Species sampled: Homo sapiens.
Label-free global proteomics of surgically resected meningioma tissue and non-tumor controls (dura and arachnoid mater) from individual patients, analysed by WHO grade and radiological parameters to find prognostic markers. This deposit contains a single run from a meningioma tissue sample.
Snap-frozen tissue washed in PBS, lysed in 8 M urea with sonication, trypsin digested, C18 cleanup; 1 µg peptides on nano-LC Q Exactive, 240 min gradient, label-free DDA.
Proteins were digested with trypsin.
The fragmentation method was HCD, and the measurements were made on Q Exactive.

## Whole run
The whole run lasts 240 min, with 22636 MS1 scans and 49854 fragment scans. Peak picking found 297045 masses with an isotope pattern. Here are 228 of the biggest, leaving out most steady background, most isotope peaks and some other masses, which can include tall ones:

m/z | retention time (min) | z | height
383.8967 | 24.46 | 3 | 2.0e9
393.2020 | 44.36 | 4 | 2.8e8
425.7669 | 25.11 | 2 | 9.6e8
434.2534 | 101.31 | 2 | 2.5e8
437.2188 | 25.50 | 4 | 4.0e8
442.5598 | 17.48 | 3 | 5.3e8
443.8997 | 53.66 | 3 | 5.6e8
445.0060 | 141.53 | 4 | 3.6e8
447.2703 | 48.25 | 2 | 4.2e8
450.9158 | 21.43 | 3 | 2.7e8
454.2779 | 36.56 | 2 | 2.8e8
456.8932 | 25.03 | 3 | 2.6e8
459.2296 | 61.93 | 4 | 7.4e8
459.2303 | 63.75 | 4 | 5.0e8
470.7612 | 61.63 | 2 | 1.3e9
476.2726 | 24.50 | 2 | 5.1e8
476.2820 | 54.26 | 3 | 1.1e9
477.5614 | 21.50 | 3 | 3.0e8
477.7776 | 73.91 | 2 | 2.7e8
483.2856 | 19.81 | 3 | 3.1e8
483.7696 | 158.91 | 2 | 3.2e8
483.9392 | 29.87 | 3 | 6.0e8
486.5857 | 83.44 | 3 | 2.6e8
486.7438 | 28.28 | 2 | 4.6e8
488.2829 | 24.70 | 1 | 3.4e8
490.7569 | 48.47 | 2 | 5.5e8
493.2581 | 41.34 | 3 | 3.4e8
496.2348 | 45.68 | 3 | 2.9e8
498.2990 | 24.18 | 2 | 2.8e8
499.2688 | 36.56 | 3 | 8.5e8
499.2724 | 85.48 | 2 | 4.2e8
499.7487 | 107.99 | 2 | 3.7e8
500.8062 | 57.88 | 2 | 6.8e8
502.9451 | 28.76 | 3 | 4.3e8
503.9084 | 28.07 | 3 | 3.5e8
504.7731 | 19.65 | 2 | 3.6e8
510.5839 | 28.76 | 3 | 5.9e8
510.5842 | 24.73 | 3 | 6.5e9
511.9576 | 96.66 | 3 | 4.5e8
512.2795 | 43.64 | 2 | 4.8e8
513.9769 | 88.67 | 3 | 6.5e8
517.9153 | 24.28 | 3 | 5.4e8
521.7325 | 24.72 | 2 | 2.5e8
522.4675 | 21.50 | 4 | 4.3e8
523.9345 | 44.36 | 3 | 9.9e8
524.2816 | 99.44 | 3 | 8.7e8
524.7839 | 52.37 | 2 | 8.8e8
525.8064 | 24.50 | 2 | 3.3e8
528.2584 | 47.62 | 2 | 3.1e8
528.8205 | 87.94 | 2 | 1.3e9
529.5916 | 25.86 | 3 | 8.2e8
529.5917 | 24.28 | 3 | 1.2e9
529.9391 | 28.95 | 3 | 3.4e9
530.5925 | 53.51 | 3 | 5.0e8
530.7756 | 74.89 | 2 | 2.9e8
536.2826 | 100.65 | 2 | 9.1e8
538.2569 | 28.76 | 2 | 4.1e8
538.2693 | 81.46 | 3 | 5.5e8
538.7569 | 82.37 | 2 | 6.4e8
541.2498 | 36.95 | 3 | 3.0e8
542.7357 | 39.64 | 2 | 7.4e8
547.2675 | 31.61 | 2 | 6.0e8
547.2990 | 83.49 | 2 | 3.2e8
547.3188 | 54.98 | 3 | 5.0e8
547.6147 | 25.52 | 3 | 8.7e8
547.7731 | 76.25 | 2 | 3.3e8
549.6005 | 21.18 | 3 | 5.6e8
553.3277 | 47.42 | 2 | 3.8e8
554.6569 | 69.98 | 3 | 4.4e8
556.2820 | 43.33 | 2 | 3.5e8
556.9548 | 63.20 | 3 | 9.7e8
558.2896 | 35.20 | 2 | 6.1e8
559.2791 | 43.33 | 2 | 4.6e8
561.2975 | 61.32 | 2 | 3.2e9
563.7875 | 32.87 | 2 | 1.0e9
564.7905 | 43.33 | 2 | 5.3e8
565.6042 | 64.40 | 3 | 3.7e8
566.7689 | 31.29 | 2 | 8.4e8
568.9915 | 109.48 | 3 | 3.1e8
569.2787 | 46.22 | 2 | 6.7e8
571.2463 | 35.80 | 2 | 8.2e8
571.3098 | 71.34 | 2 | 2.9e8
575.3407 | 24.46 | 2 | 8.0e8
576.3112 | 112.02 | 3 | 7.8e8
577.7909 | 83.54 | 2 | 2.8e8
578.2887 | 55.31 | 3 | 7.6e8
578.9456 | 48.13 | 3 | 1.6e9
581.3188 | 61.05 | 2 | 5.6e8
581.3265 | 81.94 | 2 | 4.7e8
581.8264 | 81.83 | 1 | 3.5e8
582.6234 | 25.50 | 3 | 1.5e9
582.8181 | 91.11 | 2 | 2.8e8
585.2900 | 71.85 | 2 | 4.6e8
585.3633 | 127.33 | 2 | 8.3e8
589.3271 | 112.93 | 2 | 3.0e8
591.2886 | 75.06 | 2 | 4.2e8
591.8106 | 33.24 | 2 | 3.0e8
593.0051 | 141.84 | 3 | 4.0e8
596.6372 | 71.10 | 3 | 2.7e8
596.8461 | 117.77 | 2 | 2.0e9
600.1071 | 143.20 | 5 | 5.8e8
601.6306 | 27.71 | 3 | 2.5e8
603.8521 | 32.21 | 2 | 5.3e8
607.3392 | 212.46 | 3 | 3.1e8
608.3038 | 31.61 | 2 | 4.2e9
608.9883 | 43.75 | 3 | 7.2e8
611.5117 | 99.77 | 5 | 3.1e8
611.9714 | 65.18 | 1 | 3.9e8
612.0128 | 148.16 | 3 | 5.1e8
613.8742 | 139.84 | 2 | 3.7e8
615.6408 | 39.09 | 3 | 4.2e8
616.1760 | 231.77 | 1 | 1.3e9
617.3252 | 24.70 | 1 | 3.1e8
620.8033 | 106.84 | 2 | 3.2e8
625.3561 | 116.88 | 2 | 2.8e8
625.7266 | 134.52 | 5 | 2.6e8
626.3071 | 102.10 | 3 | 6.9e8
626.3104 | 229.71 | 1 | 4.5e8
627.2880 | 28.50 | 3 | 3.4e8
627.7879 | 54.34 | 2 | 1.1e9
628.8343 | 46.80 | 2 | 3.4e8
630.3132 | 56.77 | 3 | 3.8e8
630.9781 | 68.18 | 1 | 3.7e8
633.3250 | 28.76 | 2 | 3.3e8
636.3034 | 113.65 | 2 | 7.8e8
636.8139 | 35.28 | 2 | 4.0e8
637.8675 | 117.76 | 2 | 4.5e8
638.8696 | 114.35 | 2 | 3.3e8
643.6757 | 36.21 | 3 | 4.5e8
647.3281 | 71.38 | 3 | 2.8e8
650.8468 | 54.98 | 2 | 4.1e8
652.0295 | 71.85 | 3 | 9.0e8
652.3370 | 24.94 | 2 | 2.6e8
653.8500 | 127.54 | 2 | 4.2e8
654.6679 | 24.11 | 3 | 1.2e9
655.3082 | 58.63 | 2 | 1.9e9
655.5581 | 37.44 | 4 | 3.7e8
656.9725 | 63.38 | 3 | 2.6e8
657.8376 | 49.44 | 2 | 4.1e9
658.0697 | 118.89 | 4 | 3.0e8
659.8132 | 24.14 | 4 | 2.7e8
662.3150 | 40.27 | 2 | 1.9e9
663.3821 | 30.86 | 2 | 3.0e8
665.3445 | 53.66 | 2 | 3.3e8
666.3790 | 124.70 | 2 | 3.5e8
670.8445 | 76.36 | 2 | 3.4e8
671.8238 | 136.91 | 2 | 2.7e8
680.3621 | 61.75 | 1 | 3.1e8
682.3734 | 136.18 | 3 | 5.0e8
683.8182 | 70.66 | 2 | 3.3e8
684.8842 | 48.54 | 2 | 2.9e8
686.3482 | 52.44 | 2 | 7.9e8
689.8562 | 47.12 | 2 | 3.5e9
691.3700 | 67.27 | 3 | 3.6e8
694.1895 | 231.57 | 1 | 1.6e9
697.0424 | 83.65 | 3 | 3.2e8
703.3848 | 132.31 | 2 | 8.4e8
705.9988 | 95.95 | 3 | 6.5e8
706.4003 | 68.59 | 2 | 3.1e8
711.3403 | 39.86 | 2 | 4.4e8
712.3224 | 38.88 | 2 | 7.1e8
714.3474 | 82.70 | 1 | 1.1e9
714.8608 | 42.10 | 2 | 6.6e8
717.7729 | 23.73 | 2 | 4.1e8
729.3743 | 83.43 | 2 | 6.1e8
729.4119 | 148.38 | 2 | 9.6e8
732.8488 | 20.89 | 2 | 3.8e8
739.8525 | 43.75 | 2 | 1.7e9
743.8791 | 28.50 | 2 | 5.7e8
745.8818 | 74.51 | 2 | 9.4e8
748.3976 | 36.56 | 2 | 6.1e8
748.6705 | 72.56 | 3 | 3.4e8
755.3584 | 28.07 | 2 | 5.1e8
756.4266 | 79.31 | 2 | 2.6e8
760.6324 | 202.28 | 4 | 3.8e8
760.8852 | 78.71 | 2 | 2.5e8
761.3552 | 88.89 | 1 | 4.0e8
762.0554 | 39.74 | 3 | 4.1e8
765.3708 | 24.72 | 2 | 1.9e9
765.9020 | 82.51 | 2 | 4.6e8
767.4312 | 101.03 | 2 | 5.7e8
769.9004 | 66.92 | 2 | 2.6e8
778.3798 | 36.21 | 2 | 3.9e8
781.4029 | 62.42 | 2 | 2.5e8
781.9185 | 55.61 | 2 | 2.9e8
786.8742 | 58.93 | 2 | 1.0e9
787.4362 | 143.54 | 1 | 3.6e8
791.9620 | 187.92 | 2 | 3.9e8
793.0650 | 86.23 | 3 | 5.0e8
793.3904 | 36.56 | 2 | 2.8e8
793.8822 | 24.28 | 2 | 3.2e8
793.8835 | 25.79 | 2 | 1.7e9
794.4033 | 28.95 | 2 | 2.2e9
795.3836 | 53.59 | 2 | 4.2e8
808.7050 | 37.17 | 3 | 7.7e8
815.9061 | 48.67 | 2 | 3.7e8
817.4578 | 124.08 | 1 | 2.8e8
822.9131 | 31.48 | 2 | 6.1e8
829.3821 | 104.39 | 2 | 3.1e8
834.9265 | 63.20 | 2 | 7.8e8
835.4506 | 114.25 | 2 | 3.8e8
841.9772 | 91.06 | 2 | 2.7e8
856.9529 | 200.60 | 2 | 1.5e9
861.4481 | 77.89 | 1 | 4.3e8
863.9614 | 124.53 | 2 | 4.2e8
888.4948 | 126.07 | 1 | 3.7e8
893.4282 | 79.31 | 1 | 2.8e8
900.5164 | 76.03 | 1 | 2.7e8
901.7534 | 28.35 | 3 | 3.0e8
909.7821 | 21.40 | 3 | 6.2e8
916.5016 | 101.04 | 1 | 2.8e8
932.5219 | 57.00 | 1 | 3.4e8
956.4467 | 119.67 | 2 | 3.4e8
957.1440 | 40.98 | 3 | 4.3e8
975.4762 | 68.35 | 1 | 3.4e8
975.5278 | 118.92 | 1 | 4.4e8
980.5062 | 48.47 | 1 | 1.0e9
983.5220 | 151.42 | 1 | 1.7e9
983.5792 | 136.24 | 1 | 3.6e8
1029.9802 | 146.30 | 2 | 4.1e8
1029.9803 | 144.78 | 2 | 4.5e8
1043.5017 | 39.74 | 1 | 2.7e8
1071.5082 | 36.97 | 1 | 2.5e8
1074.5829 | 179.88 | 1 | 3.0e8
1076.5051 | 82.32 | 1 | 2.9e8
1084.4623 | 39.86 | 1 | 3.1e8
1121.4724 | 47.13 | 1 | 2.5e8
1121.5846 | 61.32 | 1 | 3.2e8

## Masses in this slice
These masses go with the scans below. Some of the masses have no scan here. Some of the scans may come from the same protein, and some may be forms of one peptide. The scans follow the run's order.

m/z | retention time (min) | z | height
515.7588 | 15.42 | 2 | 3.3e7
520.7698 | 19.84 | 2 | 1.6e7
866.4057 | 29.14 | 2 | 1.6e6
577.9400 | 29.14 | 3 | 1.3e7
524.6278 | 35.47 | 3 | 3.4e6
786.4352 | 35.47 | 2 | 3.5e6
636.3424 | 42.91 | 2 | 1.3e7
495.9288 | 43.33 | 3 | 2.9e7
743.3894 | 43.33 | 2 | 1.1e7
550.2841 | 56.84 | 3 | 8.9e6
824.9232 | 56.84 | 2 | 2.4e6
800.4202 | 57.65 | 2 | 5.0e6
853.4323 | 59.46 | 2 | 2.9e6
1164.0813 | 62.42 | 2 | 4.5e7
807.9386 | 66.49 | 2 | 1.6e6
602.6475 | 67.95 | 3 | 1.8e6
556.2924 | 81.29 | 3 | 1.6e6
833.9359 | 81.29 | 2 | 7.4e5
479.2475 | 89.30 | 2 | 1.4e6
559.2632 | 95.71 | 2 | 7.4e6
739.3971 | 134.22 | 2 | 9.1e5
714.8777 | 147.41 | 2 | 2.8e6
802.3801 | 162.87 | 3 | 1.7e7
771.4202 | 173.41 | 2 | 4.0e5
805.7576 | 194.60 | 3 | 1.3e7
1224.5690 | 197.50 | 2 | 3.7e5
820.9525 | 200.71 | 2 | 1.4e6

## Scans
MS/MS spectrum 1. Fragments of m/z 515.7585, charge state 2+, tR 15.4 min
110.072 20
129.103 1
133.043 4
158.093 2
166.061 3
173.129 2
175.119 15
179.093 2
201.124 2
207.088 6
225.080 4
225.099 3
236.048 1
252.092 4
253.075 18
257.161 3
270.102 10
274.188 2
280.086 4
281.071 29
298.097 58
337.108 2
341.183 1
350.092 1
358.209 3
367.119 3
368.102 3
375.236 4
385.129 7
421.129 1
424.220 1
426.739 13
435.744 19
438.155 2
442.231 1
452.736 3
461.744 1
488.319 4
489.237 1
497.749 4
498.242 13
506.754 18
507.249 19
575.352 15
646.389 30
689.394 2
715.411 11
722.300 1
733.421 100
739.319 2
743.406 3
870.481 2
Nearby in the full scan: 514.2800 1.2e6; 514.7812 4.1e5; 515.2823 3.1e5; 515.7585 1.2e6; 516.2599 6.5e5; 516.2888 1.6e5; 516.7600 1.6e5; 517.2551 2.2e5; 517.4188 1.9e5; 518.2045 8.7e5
Rank 1: C[Carbamidomethyl]HSASLTVR
Certainty: 99%
Runners-up: none
Source protein: Non-POU domain-containing octamer-binding protein (NONO, Q15233)
Interpreted peaks: 733.421 [y7], 298.097 [b2], 646.389 [y6], 110.072 [immonium H], 435.744 [y8++], 507.249 [p-NH3++], 506.754 [p-H2O++], 575.352 [y5], 175.119 [y1], 426.739 [y8-H2O++], 715.411 [y7-H2O], 270.102 [a2], 385.129 [b3], 207.088 [internal-HS-H2O], 133.043 [a1], 375.236 [y3], 280.086 [b2-H2O], 488.319 [y4], 225.099 [internal-HS], 367.119 [b3-H2O], 358.209 [y3-NH3], 257.161 [y2-NH3], 870.481 [y8], 158.093 [y1-NH3], 274.188 [y2], 201.124 [internal-SL], 438.155 [b4-H2O], 739.319 [b7-H2O], 173.129 [internal-SL-CO]

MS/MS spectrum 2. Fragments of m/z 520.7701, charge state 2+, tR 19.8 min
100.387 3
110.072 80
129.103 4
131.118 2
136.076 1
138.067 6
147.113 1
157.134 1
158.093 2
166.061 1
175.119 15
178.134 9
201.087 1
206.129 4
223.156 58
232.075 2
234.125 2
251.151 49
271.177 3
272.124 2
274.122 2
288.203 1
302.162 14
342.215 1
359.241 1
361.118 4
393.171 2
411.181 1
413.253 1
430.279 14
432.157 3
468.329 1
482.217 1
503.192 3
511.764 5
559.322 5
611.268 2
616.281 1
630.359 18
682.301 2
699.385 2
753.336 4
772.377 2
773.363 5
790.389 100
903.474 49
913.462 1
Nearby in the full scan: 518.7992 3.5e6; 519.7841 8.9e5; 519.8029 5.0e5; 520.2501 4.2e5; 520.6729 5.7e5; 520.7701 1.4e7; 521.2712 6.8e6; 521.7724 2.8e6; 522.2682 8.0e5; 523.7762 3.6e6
Rank 1: HLC[Carbamidomethyl]AEAALR
Certainty: 99%
Runners-up: none
Source protein: Proliferation-associated protein 2G4 (PA2G4, Q9UQ80)
Interpreted peaks: 790.389 [y7], 110.072 [immonium H], 223.156 [a2], 251.151 [b2], 903.474 [y8], 630.359 [y6], 175.119 [y1], 430.279 [y4], 773.363 [y7-NH3], 559.322 [y5], 511.764 [p-H2O++], 753.336 [b7], 361.118 [internal-C[Carbamidomethyl]AE], 432.157 [internal-C[Carbamidomethyl]AEA], 271.177 [y2-NH3], 158.093 [y1-NH3], 393.171 [b3-H2O], 611.268 [b5], 682.301 [b6], 232.075 [internal-C[Carbamidomethyl]A], 772.377 [y7-H2O], 274.122 [internal-LC[Carbamidomethyl]], 272.124 [internal-AEA], 411.181 [b3], 288.203 [y2], 359.241 [y3], 342.215 [y3-NH3], 413.253 [y4-NH3], 201.087 [internal-AE], 482.217 [b4]

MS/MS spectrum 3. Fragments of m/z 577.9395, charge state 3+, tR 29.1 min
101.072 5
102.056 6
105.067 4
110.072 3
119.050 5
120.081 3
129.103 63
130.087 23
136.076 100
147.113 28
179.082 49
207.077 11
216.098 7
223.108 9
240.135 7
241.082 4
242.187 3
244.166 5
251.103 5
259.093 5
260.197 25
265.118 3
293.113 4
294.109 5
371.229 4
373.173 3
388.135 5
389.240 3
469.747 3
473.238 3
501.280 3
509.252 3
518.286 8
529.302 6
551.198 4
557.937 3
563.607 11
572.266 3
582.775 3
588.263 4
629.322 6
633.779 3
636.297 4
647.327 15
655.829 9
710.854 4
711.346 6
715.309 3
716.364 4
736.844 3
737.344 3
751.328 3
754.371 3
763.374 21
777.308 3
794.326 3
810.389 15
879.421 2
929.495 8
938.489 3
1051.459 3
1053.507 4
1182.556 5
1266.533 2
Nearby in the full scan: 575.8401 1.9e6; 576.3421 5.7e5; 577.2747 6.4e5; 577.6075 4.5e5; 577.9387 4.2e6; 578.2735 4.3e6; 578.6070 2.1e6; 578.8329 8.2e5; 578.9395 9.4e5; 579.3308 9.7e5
Rank 1: [Carbamyl]-YSQKEDKYEEEIK
Certainty: 90%
Runners-up: none
Source protein: Tropomyosin alpha-3 chain (TPM3, P06753)
Interpreted peaks: 136.076 [immonium Y], 129.103 [y1-H2O], 179.082 [a1], 147.113 [y1], 260.197 [y2], 130.087 [y1-NH3], 763.374 [y12++], 647.327 [y5], 810.389 [y6], 207.077 [b1], 655.829 [y10++], 518.286 [y4], 216.098 [internal-SQ], 711.346 [y11-NH3++], 102.056 [immonium E], 629.322 [y5-H2O], 294.109 [b2], 259.093 [internal-EE], 101.072 [immonium Q], 388.135 [internal-EEE], 1182.556 [y9], 293.113 [internal-YE], 710.854 [y11-H2O++], 1053.507 [y8], 241.082 [internal-EE-H2O], 551.198 [internal-YEEE], 371.229 [y3-H2O], 754.371 [y12-H2O++], 794.326 [b6], 473.238 [internal-SQKE], 938.489 [y7], 242.187 [y2-H2O], 373.173 [internal-KED], 572.266 [p-NH3+++], 265.118 [internal-YE-CO], 509.252 [y12+++], 582.775 [y9-H2O++], 469.747 [y7++], 389.240 [y3], 777.308 [b6-NH3]

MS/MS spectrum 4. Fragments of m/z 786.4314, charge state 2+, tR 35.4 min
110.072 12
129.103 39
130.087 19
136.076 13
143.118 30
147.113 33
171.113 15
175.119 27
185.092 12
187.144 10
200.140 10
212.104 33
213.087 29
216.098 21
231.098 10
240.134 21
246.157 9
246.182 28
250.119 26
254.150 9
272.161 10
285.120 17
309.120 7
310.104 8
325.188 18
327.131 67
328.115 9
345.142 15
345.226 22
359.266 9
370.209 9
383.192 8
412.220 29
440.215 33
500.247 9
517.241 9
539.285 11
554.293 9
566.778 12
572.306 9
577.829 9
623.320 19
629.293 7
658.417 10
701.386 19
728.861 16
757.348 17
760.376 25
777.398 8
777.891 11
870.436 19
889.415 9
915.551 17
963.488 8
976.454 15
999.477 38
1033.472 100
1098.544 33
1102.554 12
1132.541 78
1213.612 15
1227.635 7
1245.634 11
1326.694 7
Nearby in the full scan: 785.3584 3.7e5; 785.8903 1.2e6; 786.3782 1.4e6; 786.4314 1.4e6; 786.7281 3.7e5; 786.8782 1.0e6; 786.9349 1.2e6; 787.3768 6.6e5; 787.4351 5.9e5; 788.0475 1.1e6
Rank 1: GITEQQKEGLEIVK
Certainty: 90%
Runners-up: none
Source protein: X-ray repair cross-complementing protein 5 (XRCC5, P13010)
Interpreted peaks: 129.103 [y1-H2O], 147.113 [y1], 143.118 [a2], 246.182 [y2], 130.087 [y1-NH3], 701.386 [y12++], 915.551 [y8], 171.113 [b2], 1213.612 [b11], 658.417 [y6], 272.161 [b3], 359.266 [y3], 577.829 [y10-NH3++], 254.150 [b3-H2O], 383.192 [b4-H2O], 1326.694 [b12]

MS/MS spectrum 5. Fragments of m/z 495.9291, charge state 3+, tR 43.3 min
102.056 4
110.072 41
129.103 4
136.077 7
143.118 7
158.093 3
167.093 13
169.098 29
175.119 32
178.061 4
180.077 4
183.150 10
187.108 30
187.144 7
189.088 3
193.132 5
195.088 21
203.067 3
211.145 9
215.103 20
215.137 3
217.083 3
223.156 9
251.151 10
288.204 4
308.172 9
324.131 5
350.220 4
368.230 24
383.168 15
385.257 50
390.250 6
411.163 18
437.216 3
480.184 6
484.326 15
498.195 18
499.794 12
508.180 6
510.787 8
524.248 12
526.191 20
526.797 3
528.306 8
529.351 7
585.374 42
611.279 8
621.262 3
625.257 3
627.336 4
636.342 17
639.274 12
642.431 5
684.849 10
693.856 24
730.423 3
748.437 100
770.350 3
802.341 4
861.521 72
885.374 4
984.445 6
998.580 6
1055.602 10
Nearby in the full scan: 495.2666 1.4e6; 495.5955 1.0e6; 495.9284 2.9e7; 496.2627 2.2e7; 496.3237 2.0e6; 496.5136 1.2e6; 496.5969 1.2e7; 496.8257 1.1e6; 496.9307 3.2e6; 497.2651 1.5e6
Rank 1: VDSEGHLYTVPIR
Certainty: 99%
Runners-up: none
Source protein: Caveolin-1 (CAV1, Q03135)
Interpreted peaks: 748.437 [y6], 861.521 [y7], 385.257 [y3], 585.374 [y5], 110.072 [immonium H], 175.119 [y1], 187.108 [a2], 368.230 [y3-NH3], 693.856 [y12++], 195.088 [internal-GH], 215.103 [b2], 411.163 [internal-SEGH], 636.342 [y11++], 484.326 [y4], 167.093 [internal-GH-CO], 499.794 [y8++], 183.150 [internal-PI-CO], 251.151 [internal-HL], 1055.602 [y9], 684.849 [y12-H2O++], 223.156 [internal-HL-CO], 308.172 [internal-GHL], 211.145 [internal-PI], 528.306 [y9++], 136.077 [immonium Y], 998.580 [y8], 984.445 [b9-H2O], 324.131 [internal-EGH], 193.132 [y3++], 102.056 [immonium E], 627.336 [y11-H2O++], 288.204 [y2], 217.083 [internal-SE], 158.093 [y1-NH3], 625.257 [b6], 730.423 [y6-H2O], 203.067 [internal-DS], 189.088 [internal-SE-CO], 437.216 [internal-EGHL]

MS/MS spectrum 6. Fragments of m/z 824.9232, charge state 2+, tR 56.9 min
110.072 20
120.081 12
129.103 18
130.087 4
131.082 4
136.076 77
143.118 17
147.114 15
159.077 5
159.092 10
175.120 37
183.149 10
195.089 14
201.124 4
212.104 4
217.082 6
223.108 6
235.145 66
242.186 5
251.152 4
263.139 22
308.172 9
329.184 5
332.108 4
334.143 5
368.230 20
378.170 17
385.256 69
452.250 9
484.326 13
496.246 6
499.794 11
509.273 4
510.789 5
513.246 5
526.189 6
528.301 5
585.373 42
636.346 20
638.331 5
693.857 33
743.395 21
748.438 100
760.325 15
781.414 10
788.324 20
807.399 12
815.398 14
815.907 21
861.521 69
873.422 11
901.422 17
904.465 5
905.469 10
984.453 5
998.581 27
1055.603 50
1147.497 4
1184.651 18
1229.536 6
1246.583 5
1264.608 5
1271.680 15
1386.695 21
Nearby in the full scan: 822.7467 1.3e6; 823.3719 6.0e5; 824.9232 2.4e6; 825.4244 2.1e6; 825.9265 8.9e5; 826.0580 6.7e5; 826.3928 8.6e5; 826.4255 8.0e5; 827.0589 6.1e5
Against scan 5, this peptide measures about 163.07 Da heavier. Shared peaks include scan 5's y6, y7, y8, y8++, y9, y9++, y11++ and y12++. Moved by the same mass: that scan's b2 to 378.170 (b3 here), b6 to 788.324 (b7 here).
Rank 1: YVDSEGHLYTVPIR
Certainty: 99%
Runners-up: none
Source protein: Caveolin-1 (CAV1, Q03135)
Interpreted peaks: 748.438 [y6], 136.076 [immonium Y], 385.256 [y3], 861.521 [y7], 235.145 [a2], 1055.603 [y9], 585.373 [y5], 175.120 [y1], 693.857 [y12++], 998.581 [y8], 263.139 [b2], 1386.695 [y12], 743.395 [y13++], 110.072 [immonium H], 636.346 [y11++], 368.230 [y3-NH3], 788.324 [b7], 1184.651 [y10], 378.170 [b3], 1271.680 [y11], 760.325 [a7], 195.089 [internal-GH], 484.326 [y4], 499.794 [y8++], 308.172 [internal-GHL], 217.082 [internal-SE], 1246.583 [b11-H2O], 528.301 [y9++], 332.108 [internal-DSE], 201.124 [internal-TV], 251.152 [internal-HL]

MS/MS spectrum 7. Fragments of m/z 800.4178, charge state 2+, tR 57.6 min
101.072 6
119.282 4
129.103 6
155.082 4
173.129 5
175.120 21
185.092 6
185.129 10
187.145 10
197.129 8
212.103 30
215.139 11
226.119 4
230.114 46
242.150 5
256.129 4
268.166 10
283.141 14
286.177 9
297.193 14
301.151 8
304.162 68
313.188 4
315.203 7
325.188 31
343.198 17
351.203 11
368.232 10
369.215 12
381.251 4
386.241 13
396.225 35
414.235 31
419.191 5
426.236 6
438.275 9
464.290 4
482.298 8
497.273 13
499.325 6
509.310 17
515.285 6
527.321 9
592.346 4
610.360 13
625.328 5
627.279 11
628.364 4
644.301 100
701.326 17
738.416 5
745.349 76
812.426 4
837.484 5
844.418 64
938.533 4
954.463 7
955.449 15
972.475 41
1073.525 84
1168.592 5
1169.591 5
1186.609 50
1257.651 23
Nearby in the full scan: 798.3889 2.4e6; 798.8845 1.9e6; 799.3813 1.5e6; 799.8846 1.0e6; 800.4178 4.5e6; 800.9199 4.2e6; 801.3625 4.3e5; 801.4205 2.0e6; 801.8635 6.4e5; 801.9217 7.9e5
Rank 1: GATLALTQVTPQDER
Certainty: 99%
Runners-up: none
Source protein: Cell surface glycoprotein MUC18 (MCAM, P43121)
Interpreted peaks: 644.301 [y5], 1073.525 [y9], 745.349 [y6], 304.162 [y2], 844.418 [y7], 1186.609 [y10], 230.114 [b3], 972.475 [y8], 396.225 [b5-H2O], 325.188 [b4-H2O], 414.235 [b5], 212.103 [b3-H2O], 1257.651 [y11], 175.120 [y1], 509.310 [b6-H2O], 343.198 [b4], 955.449 [y8-NH3], 386.241 [a5], 610.360 [b7-H2O], 215.139 [internal-TL], 627.279 [y5-NH3], 187.145 [internal-TL-CO], 268.166 [internal-ATL-H2O], 185.129 [internal-LA], 527.321 [b6], 286.177 [internal-ATL], 197.129 [internal-TL-H2O], 954.463 [y8-H2O], 315.203 [a4], 426.236 [internal-QVTP], 499.325 [a6], 101.072 [a2], 738.416 [b8-H2O], 1169.591 [y10-NH3], 837.484 [b9-H2O], 1168.592 [y10-H2O], 419.191 [y3], 226.119 [internal-PQ], 938.533 [b10-H2O], 628.364 [b7]

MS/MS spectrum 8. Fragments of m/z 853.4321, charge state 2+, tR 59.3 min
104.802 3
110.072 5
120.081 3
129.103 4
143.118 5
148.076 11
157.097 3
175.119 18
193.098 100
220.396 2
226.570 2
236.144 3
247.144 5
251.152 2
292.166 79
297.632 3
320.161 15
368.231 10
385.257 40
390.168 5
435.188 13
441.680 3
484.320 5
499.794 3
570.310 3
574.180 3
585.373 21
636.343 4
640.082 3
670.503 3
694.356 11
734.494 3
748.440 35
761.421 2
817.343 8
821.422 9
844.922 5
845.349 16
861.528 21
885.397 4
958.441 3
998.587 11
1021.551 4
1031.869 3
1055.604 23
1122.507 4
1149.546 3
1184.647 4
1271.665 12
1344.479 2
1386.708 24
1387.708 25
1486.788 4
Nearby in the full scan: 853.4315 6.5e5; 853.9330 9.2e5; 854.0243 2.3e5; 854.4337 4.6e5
Compared with scan 6, this peptide measures about 57.02 Da heavier. Recurring here: that scan's y7, y8, y8++, y9, y10, y11, y11++ and y12. Moved by the same mass: that scan's b2 to 320.161, b3 to 435.188, b7 to 845.349.
Rank 1: [Carbamidomethyl]-YVDSEGHLYTVPIR
Certainty: 70%
Runners-up: none
Source protein: Caveolin-1 (CAV1, Q03135), if the peptide is right
Interpreted peaks: 193.098 [a1], 292.166 [a2], 385.257 [y3], 748.440 [y6], 1387.708 [y12 M+1], 1386.708 [y12], 1055.604 [y9], 861.528 [y7], 585.373 [y5], 175.119 [y1], 845.349 [b7], 320.161 [b2], 435.188 [b3], 1271.665 [y11], 998.587 [y8], 368.231 [y3-NH3], 844.922 [p-NH3++], 484.320 [y4], 110.072 [immonium H], 636.343 [y11++], 1184.647 [y10], 958.441 [b8], 499.794 [y8++], 251.152 [internal-HL]

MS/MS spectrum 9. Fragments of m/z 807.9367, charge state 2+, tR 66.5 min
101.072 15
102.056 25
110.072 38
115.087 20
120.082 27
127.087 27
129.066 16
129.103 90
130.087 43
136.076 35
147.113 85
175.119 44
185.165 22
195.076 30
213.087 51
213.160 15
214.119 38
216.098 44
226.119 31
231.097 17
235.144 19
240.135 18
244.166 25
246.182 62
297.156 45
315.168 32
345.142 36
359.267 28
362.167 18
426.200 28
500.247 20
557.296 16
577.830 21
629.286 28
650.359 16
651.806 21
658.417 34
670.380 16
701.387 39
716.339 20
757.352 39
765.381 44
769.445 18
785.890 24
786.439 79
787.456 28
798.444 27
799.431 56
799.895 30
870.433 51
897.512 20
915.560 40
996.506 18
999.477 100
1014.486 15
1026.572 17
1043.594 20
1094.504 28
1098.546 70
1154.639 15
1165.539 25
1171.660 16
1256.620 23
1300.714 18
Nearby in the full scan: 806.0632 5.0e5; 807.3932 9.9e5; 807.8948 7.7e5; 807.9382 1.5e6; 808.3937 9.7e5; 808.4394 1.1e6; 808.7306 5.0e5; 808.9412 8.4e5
Against scan 4, this peptide measures about 43.01 Da heavier. Recurring here: that scan's y1, y2, y3, y6, y8 and y12++. Shifted by that mass: that scan's b2 to 214.119, b3 to 315.168, b11 to 1256.620.
Rank 1: [Carbamyl]-GITEQQKEGLEIVK
Certainty: 80%
Runners-up: none
Source protein: X-ray repair cross-complementing protein 5 (XRCC5, P13010), if the peptide is right
Interpreted peaks: 129.103 [y1-H2O], 147.113 [y1], 246.182 [y2], 799.431 [p-NH3++], 297.156 [b3-H2O], 130.087 [y1-NH3], 915.560 [y8], 701.387 [y12++], 214.119 [b2], 658.417 [y6], 315.168 [b3], 426.200 [b4-H2O], 359.267 [y3], 787.456 [y7], 102.056 [immonium E], 1256.620 [b11], 577.830 [y10-NH3++], 769.445 [y7-H2O], 1300.714 [y11], 1026.572 [y9-NH3], 1171.660 [y10], 101.072 [immonium Q], 1014.486 [b9], 1154.639 [y10-NH3]

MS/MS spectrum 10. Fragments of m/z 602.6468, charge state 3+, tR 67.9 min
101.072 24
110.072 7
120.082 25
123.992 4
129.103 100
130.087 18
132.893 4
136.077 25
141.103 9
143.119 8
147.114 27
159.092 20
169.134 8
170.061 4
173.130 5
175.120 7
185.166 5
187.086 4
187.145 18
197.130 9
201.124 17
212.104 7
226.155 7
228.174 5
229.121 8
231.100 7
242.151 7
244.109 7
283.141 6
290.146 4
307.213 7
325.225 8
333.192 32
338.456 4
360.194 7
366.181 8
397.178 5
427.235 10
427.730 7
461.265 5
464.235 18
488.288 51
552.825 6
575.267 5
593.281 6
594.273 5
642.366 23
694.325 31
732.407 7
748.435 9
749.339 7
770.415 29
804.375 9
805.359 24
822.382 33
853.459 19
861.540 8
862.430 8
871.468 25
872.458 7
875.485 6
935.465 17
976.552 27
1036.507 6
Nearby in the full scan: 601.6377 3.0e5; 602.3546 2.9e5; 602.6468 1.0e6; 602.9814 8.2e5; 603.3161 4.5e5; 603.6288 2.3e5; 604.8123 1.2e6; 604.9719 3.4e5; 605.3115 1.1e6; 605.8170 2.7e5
Rank 1: KPVYPGQTLQTEMWK
Certainty: 99%
Runners-up: none
Source protein: Peroxisomal multifunctional enzyme type 2 (HSD17B4, P51659)
Interpreted peaks: 129.103 [y1-H2O], 488.288 [b4], 822.382 [y6], 333.192 [y2], 694.325 [y5], 770.415 [b7], 147.114 [y1], 136.077 [immonium Y], 871.468 [b8], 101.072 [immonium Q], 805.359 [y6-NH3], 642.366 [b6], 159.092 [immonium W], 853.459 [b8-H2O], 464.235 [y3], 130.087 [y1-NH3], 935.465 [y7], 427.235 [b8-H2O++], 197.130 [internal-PV], 804.375 [y6-H2O], 325.225 [b3], 169.134 [internal-PV-CO], 226.155 [b2], 360.194 [internal-PVY], 307.213 [b3-H2O], 427.730 [b8-NH3++], 231.100 [internal-TE], 242.151 [internal-LQ], 1036.507 [y8], 593.281 [y4], 283.141 [internal-PGQ], 575.267 [y4-H2O]

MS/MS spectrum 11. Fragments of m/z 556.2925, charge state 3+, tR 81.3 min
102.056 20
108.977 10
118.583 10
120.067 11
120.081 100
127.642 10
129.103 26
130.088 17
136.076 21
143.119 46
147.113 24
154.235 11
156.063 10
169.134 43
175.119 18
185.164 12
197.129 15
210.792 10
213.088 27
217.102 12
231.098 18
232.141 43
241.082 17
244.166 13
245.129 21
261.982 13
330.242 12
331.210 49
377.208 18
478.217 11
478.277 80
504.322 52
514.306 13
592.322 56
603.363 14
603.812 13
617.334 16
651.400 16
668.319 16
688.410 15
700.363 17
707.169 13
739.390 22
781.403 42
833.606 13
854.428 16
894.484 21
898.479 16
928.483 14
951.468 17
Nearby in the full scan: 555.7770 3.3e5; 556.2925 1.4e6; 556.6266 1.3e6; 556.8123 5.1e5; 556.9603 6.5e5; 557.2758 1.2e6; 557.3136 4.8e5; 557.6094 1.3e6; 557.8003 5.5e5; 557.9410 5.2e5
Rank 1: VPVKEYPDFNFVGR
Certainty: 99%
Runners-up: none
Source protein: KH domain-containing RNA-binding protein QKI (QKI, Q96PU8)
Interpreted peaks: 120.081 [immonium F], 478.277 [y4], 592.322 [y5], 331.210 [y3], 169.134 [a2], 232.141 [y2], 213.088 [internal-PD], 739.390 [y6], 136.076 [immonium Y], 102.056 [immonium E], 175.119 [y1], 951.468 [y8], 854.428 [y7], 617.334 [internal-PVKEY], 197.129 [b2], 928.483 [b8]

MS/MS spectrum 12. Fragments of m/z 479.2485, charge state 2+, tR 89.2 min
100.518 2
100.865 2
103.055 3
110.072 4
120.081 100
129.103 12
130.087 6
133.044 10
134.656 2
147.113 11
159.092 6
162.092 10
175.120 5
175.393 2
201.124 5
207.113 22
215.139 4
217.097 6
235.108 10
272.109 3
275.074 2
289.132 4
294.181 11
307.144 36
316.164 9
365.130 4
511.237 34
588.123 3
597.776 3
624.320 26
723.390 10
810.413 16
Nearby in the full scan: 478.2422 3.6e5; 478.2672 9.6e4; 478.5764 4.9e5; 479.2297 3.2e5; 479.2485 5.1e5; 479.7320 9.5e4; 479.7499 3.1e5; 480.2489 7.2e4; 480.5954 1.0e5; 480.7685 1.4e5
Rank 1: FSVLGFC[Carbamidomethyl]K
Certainty: 99%
Runners-up: none
Source protein: X-ray repair cross-complementing protein 5 (XRCC5, P13010)
Interpreted peaks: 120.081 [immonium F], 307.144 [y2], 511.237 [y4], 624.320 [y5], 207.113 [a2], 810.413 [y7], 129.103 [y1-H2O], 147.113 [y1], 235.108 [b2], 723.390 [y6], 133.044 [immonium C(cam)], 316.164 [b3-H2O], 217.097 [b2-H2O], 130.087 [y1-NH3], 365.130 [internal-GFC[Carbamidomethyl]], 289.132 [y2-H2O]

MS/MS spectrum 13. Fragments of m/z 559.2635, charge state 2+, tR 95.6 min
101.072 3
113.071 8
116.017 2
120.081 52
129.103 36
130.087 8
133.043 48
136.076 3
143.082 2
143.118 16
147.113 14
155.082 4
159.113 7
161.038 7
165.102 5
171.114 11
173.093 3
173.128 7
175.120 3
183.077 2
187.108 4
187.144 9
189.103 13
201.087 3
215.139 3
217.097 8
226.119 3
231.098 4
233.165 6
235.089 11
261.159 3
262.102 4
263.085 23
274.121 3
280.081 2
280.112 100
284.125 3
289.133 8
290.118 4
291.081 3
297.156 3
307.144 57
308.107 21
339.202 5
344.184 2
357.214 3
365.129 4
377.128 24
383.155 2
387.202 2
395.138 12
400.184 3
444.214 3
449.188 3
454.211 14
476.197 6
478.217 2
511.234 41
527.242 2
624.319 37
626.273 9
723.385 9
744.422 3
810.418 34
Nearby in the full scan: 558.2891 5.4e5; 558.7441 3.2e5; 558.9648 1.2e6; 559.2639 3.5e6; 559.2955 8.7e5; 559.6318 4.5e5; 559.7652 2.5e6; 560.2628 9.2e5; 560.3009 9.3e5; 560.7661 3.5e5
Compared with scan 12, this peptide measures about 160.03 Da heavier. The peaks in common include scan 12's y1, y2, y4, y5, y6 and y7. Shifted by that mass: scan 12's b2 to 395.138 (b3 here).
Rank 1: C[Carbamidomethyl]FSVLGFC[Carbamidomethyl]K
Certainty: 99%
Runners-up: none
Source protein: X-ray repair cross-complementing protein 5 (XRCC5, P13010)
Interpreted peaks: 280.112 [a2], 307.144 [y2], 120.081 [immonium F], 133.043 [a1], 511.234 [y4], 624.319 [y5], 129.103 [y1-H2O], 810.418 [y7], 377.128 [b3-H2O], 308.107 [b2], 143.118 [internal-LG-CO], 454.211 [y3], 147.113 [y1], 395.138 [b3], 171.114 [internal-LG], 723.385 [y6], 289.133 [y2-H2O], 130.087 [y1-NH3], 159.113 [internal-SV-CO], 476.197 [b4-H2O], 290.118 [y2-NH3], 365.129 [internal-GFC[Carbamidomethyl]], 187.108 [internal-SV], 357.214 [internal-SVLG]

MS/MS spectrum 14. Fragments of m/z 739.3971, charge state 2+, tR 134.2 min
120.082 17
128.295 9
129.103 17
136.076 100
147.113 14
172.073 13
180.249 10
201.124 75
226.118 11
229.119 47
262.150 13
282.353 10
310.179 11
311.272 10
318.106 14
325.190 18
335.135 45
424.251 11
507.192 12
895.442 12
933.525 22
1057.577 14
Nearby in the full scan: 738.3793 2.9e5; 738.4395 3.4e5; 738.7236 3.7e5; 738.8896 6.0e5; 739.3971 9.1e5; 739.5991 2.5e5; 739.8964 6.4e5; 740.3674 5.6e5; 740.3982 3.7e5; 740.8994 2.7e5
Rank 1: NGYPIPQVIWYK
Certainty: 85%
Runners-up: none
Source protein: Cell surface glycoprotein MUC18 (MCAM, P43121)
Interpreted peaks: 136.076 [immonium Y], 335.135 [b3], 933.525 [y7], 325.190 [internal-PQV], 129.103 [y1-H2O], 318.106 [b3-NH3], 147.113 [y1], 172.073 [b2], 226.118 [internal-PQ], 310.179 [y2]

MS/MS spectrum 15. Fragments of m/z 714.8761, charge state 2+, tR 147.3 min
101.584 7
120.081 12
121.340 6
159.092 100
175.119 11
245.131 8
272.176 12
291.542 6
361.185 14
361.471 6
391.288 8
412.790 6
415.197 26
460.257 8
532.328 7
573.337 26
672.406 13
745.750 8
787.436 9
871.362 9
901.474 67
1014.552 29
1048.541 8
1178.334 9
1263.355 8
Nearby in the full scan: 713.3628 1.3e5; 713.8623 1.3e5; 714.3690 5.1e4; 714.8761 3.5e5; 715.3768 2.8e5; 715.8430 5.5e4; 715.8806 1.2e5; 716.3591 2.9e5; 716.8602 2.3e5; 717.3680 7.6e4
Rank 1: IDWINDVLVGER
Certainty: 99%
Runners-up: none
Source protein: Alpha-parvin (PARVA, Q9NVD7)
Interpreted peaks: 159.092 [immonium W], 901.474 [y8], 1014.552 [y9], 415.197 [b3], 573.337 [y5], 361.185 [y3], 672.406 [y6], 175.119 [y1], 787.436 [y7], 460.257 [y4]

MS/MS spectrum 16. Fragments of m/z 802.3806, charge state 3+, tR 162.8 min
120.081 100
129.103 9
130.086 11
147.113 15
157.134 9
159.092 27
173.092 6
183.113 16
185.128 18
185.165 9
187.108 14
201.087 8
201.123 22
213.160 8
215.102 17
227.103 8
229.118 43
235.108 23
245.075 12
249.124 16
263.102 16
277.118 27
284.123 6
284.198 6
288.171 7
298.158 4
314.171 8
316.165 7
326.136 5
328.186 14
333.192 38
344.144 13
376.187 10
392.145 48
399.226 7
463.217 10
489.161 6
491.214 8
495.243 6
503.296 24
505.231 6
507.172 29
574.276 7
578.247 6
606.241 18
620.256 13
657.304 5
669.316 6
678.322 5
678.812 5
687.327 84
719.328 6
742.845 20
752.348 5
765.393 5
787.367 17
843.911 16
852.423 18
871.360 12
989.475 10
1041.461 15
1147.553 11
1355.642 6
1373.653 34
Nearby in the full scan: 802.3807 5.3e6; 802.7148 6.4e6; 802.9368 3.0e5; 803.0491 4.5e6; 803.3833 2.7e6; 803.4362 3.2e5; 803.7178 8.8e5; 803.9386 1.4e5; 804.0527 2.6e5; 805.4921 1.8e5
Rank 1: IDFEDVIAEPEGTHSFDGIWK
Certainty: 99%
Runners-up: none
Source protein: Caveolin-1 (CAV1, Q03135)
Interpreted peaks: 120.081 [immonium F], 687.327 [y12++], 392.145 [internal-DFE], 229.118 [b2], 333.192 [y2], 1373.653 [y12], 507.172 [internal-DFED], 277.118 [internal-FE], 159.092 [immonium W], 503.296 [y4], 235.108 [internal-SF], 201.123 [a2], 742.845 [y13-H2O++], 185.128 [internal-IA], 852.423 [y7], 787.367 [y14++], 215.102 [internal-DV], 263.102 [internal-DF], 843.911 [y15++], 249.124 [internal-FE-CO], 147.113 [y1], 328.186 [internal-DVI], 187.108 [internal-DV-CO], 620.256 [b5], 344.144 [internal-EDV], 245.075 [internal-ED], 1147.553 [y10], 130.086 [y1-NH3], 989.475 [y8], 376.187 [b3], 157.134 [internal-IA-CO], 129.103 [y1-H2O], 185.165 [internal-VI-CO], 201.087 [internal-AE], 213.160 [internal-VI], 227.103 [internal-EP], 491.214 [internal-FEDV], 314.171 [internal-IAE], 399.226 [internal-DVIA], 316.165 [y2-NH3], 574.276 [y10++], 719.328 [b6], 505.231 [b4], 173.092 [internal-AE-CO], 284.198 [internal-VIA], 284.123 [internal-PEG], 495.243 [y8++], 1355.642 [y12-H2O], 765.393 [y6], 678.322 [y12-H2O++], 326.136 [internal-EDV-H2O], 678.812 [y12-NH3++]

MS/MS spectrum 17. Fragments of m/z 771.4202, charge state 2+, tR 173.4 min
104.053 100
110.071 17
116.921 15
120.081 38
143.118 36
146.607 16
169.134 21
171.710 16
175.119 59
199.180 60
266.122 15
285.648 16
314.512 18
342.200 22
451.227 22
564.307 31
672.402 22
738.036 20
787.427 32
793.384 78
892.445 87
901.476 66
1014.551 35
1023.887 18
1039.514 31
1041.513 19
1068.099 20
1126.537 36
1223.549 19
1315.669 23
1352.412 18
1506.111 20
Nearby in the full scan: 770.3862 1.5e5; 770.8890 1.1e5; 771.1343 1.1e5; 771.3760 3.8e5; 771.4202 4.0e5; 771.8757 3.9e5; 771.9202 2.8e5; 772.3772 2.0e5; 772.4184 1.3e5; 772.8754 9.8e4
Relative to scan 15, the neutral mass is about 113.09 Da heavier. The peaks in common include that scan's y1, y6, y7, y8 and y9.
Rank 1: LIDWINDVLVGER
Certainty: 99%
Runners-up: none
Source protein: Alpha-parvin (PARVA, Q9NVD7)
Interpreted peaks: 901.476 [y8], 199.180 [a2], 175.119 [y1], 1014.551 [y9], 787.427 [y7], 1315.669 [y11], 342.200 [b3], 672.402 [y6]

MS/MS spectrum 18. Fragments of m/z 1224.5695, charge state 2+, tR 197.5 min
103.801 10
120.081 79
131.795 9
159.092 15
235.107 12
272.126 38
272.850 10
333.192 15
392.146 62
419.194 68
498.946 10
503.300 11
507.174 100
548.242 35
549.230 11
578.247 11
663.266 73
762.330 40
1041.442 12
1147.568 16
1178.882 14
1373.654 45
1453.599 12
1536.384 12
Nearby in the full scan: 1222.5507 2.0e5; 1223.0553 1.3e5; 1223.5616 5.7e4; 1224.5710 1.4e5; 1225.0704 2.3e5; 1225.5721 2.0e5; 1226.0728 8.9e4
Rank 1: [Carbamyl]-IDFEDVIAEPEGTHSFDGIWK
Certainty: 40%
Runners-up: none
Source protein: Caveolin-1 (CAV1, Q03135), if the peptide is right
Interpreted peaks: 507.174 [internal-DFED], 120.081 [immonium F], 663.266 [b5], 419.194 [b3], 392.146 [internal-DFE], 1373.654 [y12], 762.330 [b6], 272.126 [b2], 548.242 [b4], 1147.568 [y10], 333.192 [y2], 159.092 [immonium W], 235.107 [internal-SF], 503.300 [y4]

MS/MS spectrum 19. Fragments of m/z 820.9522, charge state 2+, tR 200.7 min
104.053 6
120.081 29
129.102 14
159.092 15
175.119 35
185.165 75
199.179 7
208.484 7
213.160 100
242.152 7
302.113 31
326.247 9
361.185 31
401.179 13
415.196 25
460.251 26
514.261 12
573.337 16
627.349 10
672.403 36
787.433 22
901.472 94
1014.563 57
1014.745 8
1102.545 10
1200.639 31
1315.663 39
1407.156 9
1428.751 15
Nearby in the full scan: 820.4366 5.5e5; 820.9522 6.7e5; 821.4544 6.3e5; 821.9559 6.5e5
Against scan 17, this peptide measures about 99.06 Da heavier. Shared peaks include that scan's y1, y6, y7, y8, y9 and y11.
Rank 1: VLIDWINDVLVGER
Certainty: 99%
Runners-up: none
Source protein: Alpha-parvin (PARVA, Q9NVD7)
Interpreted peaks: 213.160 [b2], 901.472 [y8], 185.165 [a2], 1014.563 [y9], 1315.663 [y11], 672.403 [y6], 175.119 [y1], 1200.639 [y10], 361.185 [y3], 302.113 [internal-DW], 460.251 [y4], 415.196 [internal-IDW], 787.433 [y7], 573.337 [y5], 159.092 [immonium W], 1428.751 [y12], 627.349 [b5], 326.247 [b3]

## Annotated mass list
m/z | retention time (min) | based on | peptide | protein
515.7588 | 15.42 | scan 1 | C[Carbamidomethyl]HSASLTVR | NONO
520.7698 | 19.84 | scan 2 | HLC[Carbamidomethyl]AEAALR | PA2G4
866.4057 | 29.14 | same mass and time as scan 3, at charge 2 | [Carbamyl]-YSQKEDKYEEEIK | TPM3
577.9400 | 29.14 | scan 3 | [Carbamyl]-YSQKEDKYEEEIK | TPM3
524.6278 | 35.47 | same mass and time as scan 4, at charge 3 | GITEQQKEGLEIVK | XRCC5
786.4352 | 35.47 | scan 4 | GITEQQKEGLEIVK | XRCC5
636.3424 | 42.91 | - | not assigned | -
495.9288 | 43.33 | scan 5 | VDSEGHLYTVPIR | CAV1
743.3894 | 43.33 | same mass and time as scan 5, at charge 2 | VDSEGHLYTVPIR | CAV1
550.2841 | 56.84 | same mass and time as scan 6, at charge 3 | YVDSEGHLYTVPIR | CAV1
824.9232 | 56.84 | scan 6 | YVDSEGHLYTVPIR | CAV1
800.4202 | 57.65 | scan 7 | GATLALTQVTPQDER | MCAM
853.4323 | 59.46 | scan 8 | [Carbamidomethyl]-YVDSEGHLYTVPIR (uncertain) | CAV1, if the peptide is right
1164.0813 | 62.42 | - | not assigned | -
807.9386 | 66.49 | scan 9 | [Carbamyl]-GITEQQKEGLEIVK (uncertain) | XRCC5, if the peptide is right
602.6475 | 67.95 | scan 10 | KPVYPGQTLQTEMWK | HSD17B4
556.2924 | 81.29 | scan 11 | VPVKEYPDFNFVGR | QKI
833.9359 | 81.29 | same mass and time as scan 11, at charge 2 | VPVKEYPDFNFVGR | QKI
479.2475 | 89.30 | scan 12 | FSVLGFC[Carbamidomethyl]K | XRCC5
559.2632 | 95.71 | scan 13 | C[Carbamidomethyl]FSVLGFC[Carbamidomethyl]K | XRCC5
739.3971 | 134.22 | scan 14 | NGYPIPQVIWYK | MCAM
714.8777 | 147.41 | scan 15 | IDWINDVLVGER | PARVA
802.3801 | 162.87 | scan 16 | IDFEDVIAEPEGTHSFDGIWK | CAV1
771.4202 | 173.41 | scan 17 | LIDWINDVLVGER | PARVA
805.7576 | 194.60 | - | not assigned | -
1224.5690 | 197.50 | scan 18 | [Carbamyl]-IDFEDVIAEPEGTHSFDGIWK (only a guess) | CAV1, if the peptide is right
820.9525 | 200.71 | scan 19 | VLIDWINDVLVGER | PARVA

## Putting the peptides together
- Scans 4, 12 and 13: 3 peptides of X-ray repair cross-complementing protein 5 (XRCC5, P13010). These scans cover residues 196-209 and 339-347 of its 732 residues. Scan 9 may belong here too.
- Scans 5, 6 and 16: 3 peptides of Caveolin-1 (CAV1, Q03135). These scans cover residues 6-19 and 66-86 of its 178 residues. Scans 8 and 18 may belong here too.
- Scans 7 and 14: 2 peptides of Cell surface glycoprotein MUC18 (MCAM, P43121). These scans cover residues 98-112 and 165-176 of its 646 residues.
- Scans 15, 17 and 19: 3 peptides of Alpha-parvin (PARVA, Q9NVD7). These scans cover residues 100-113 of its 372 residues.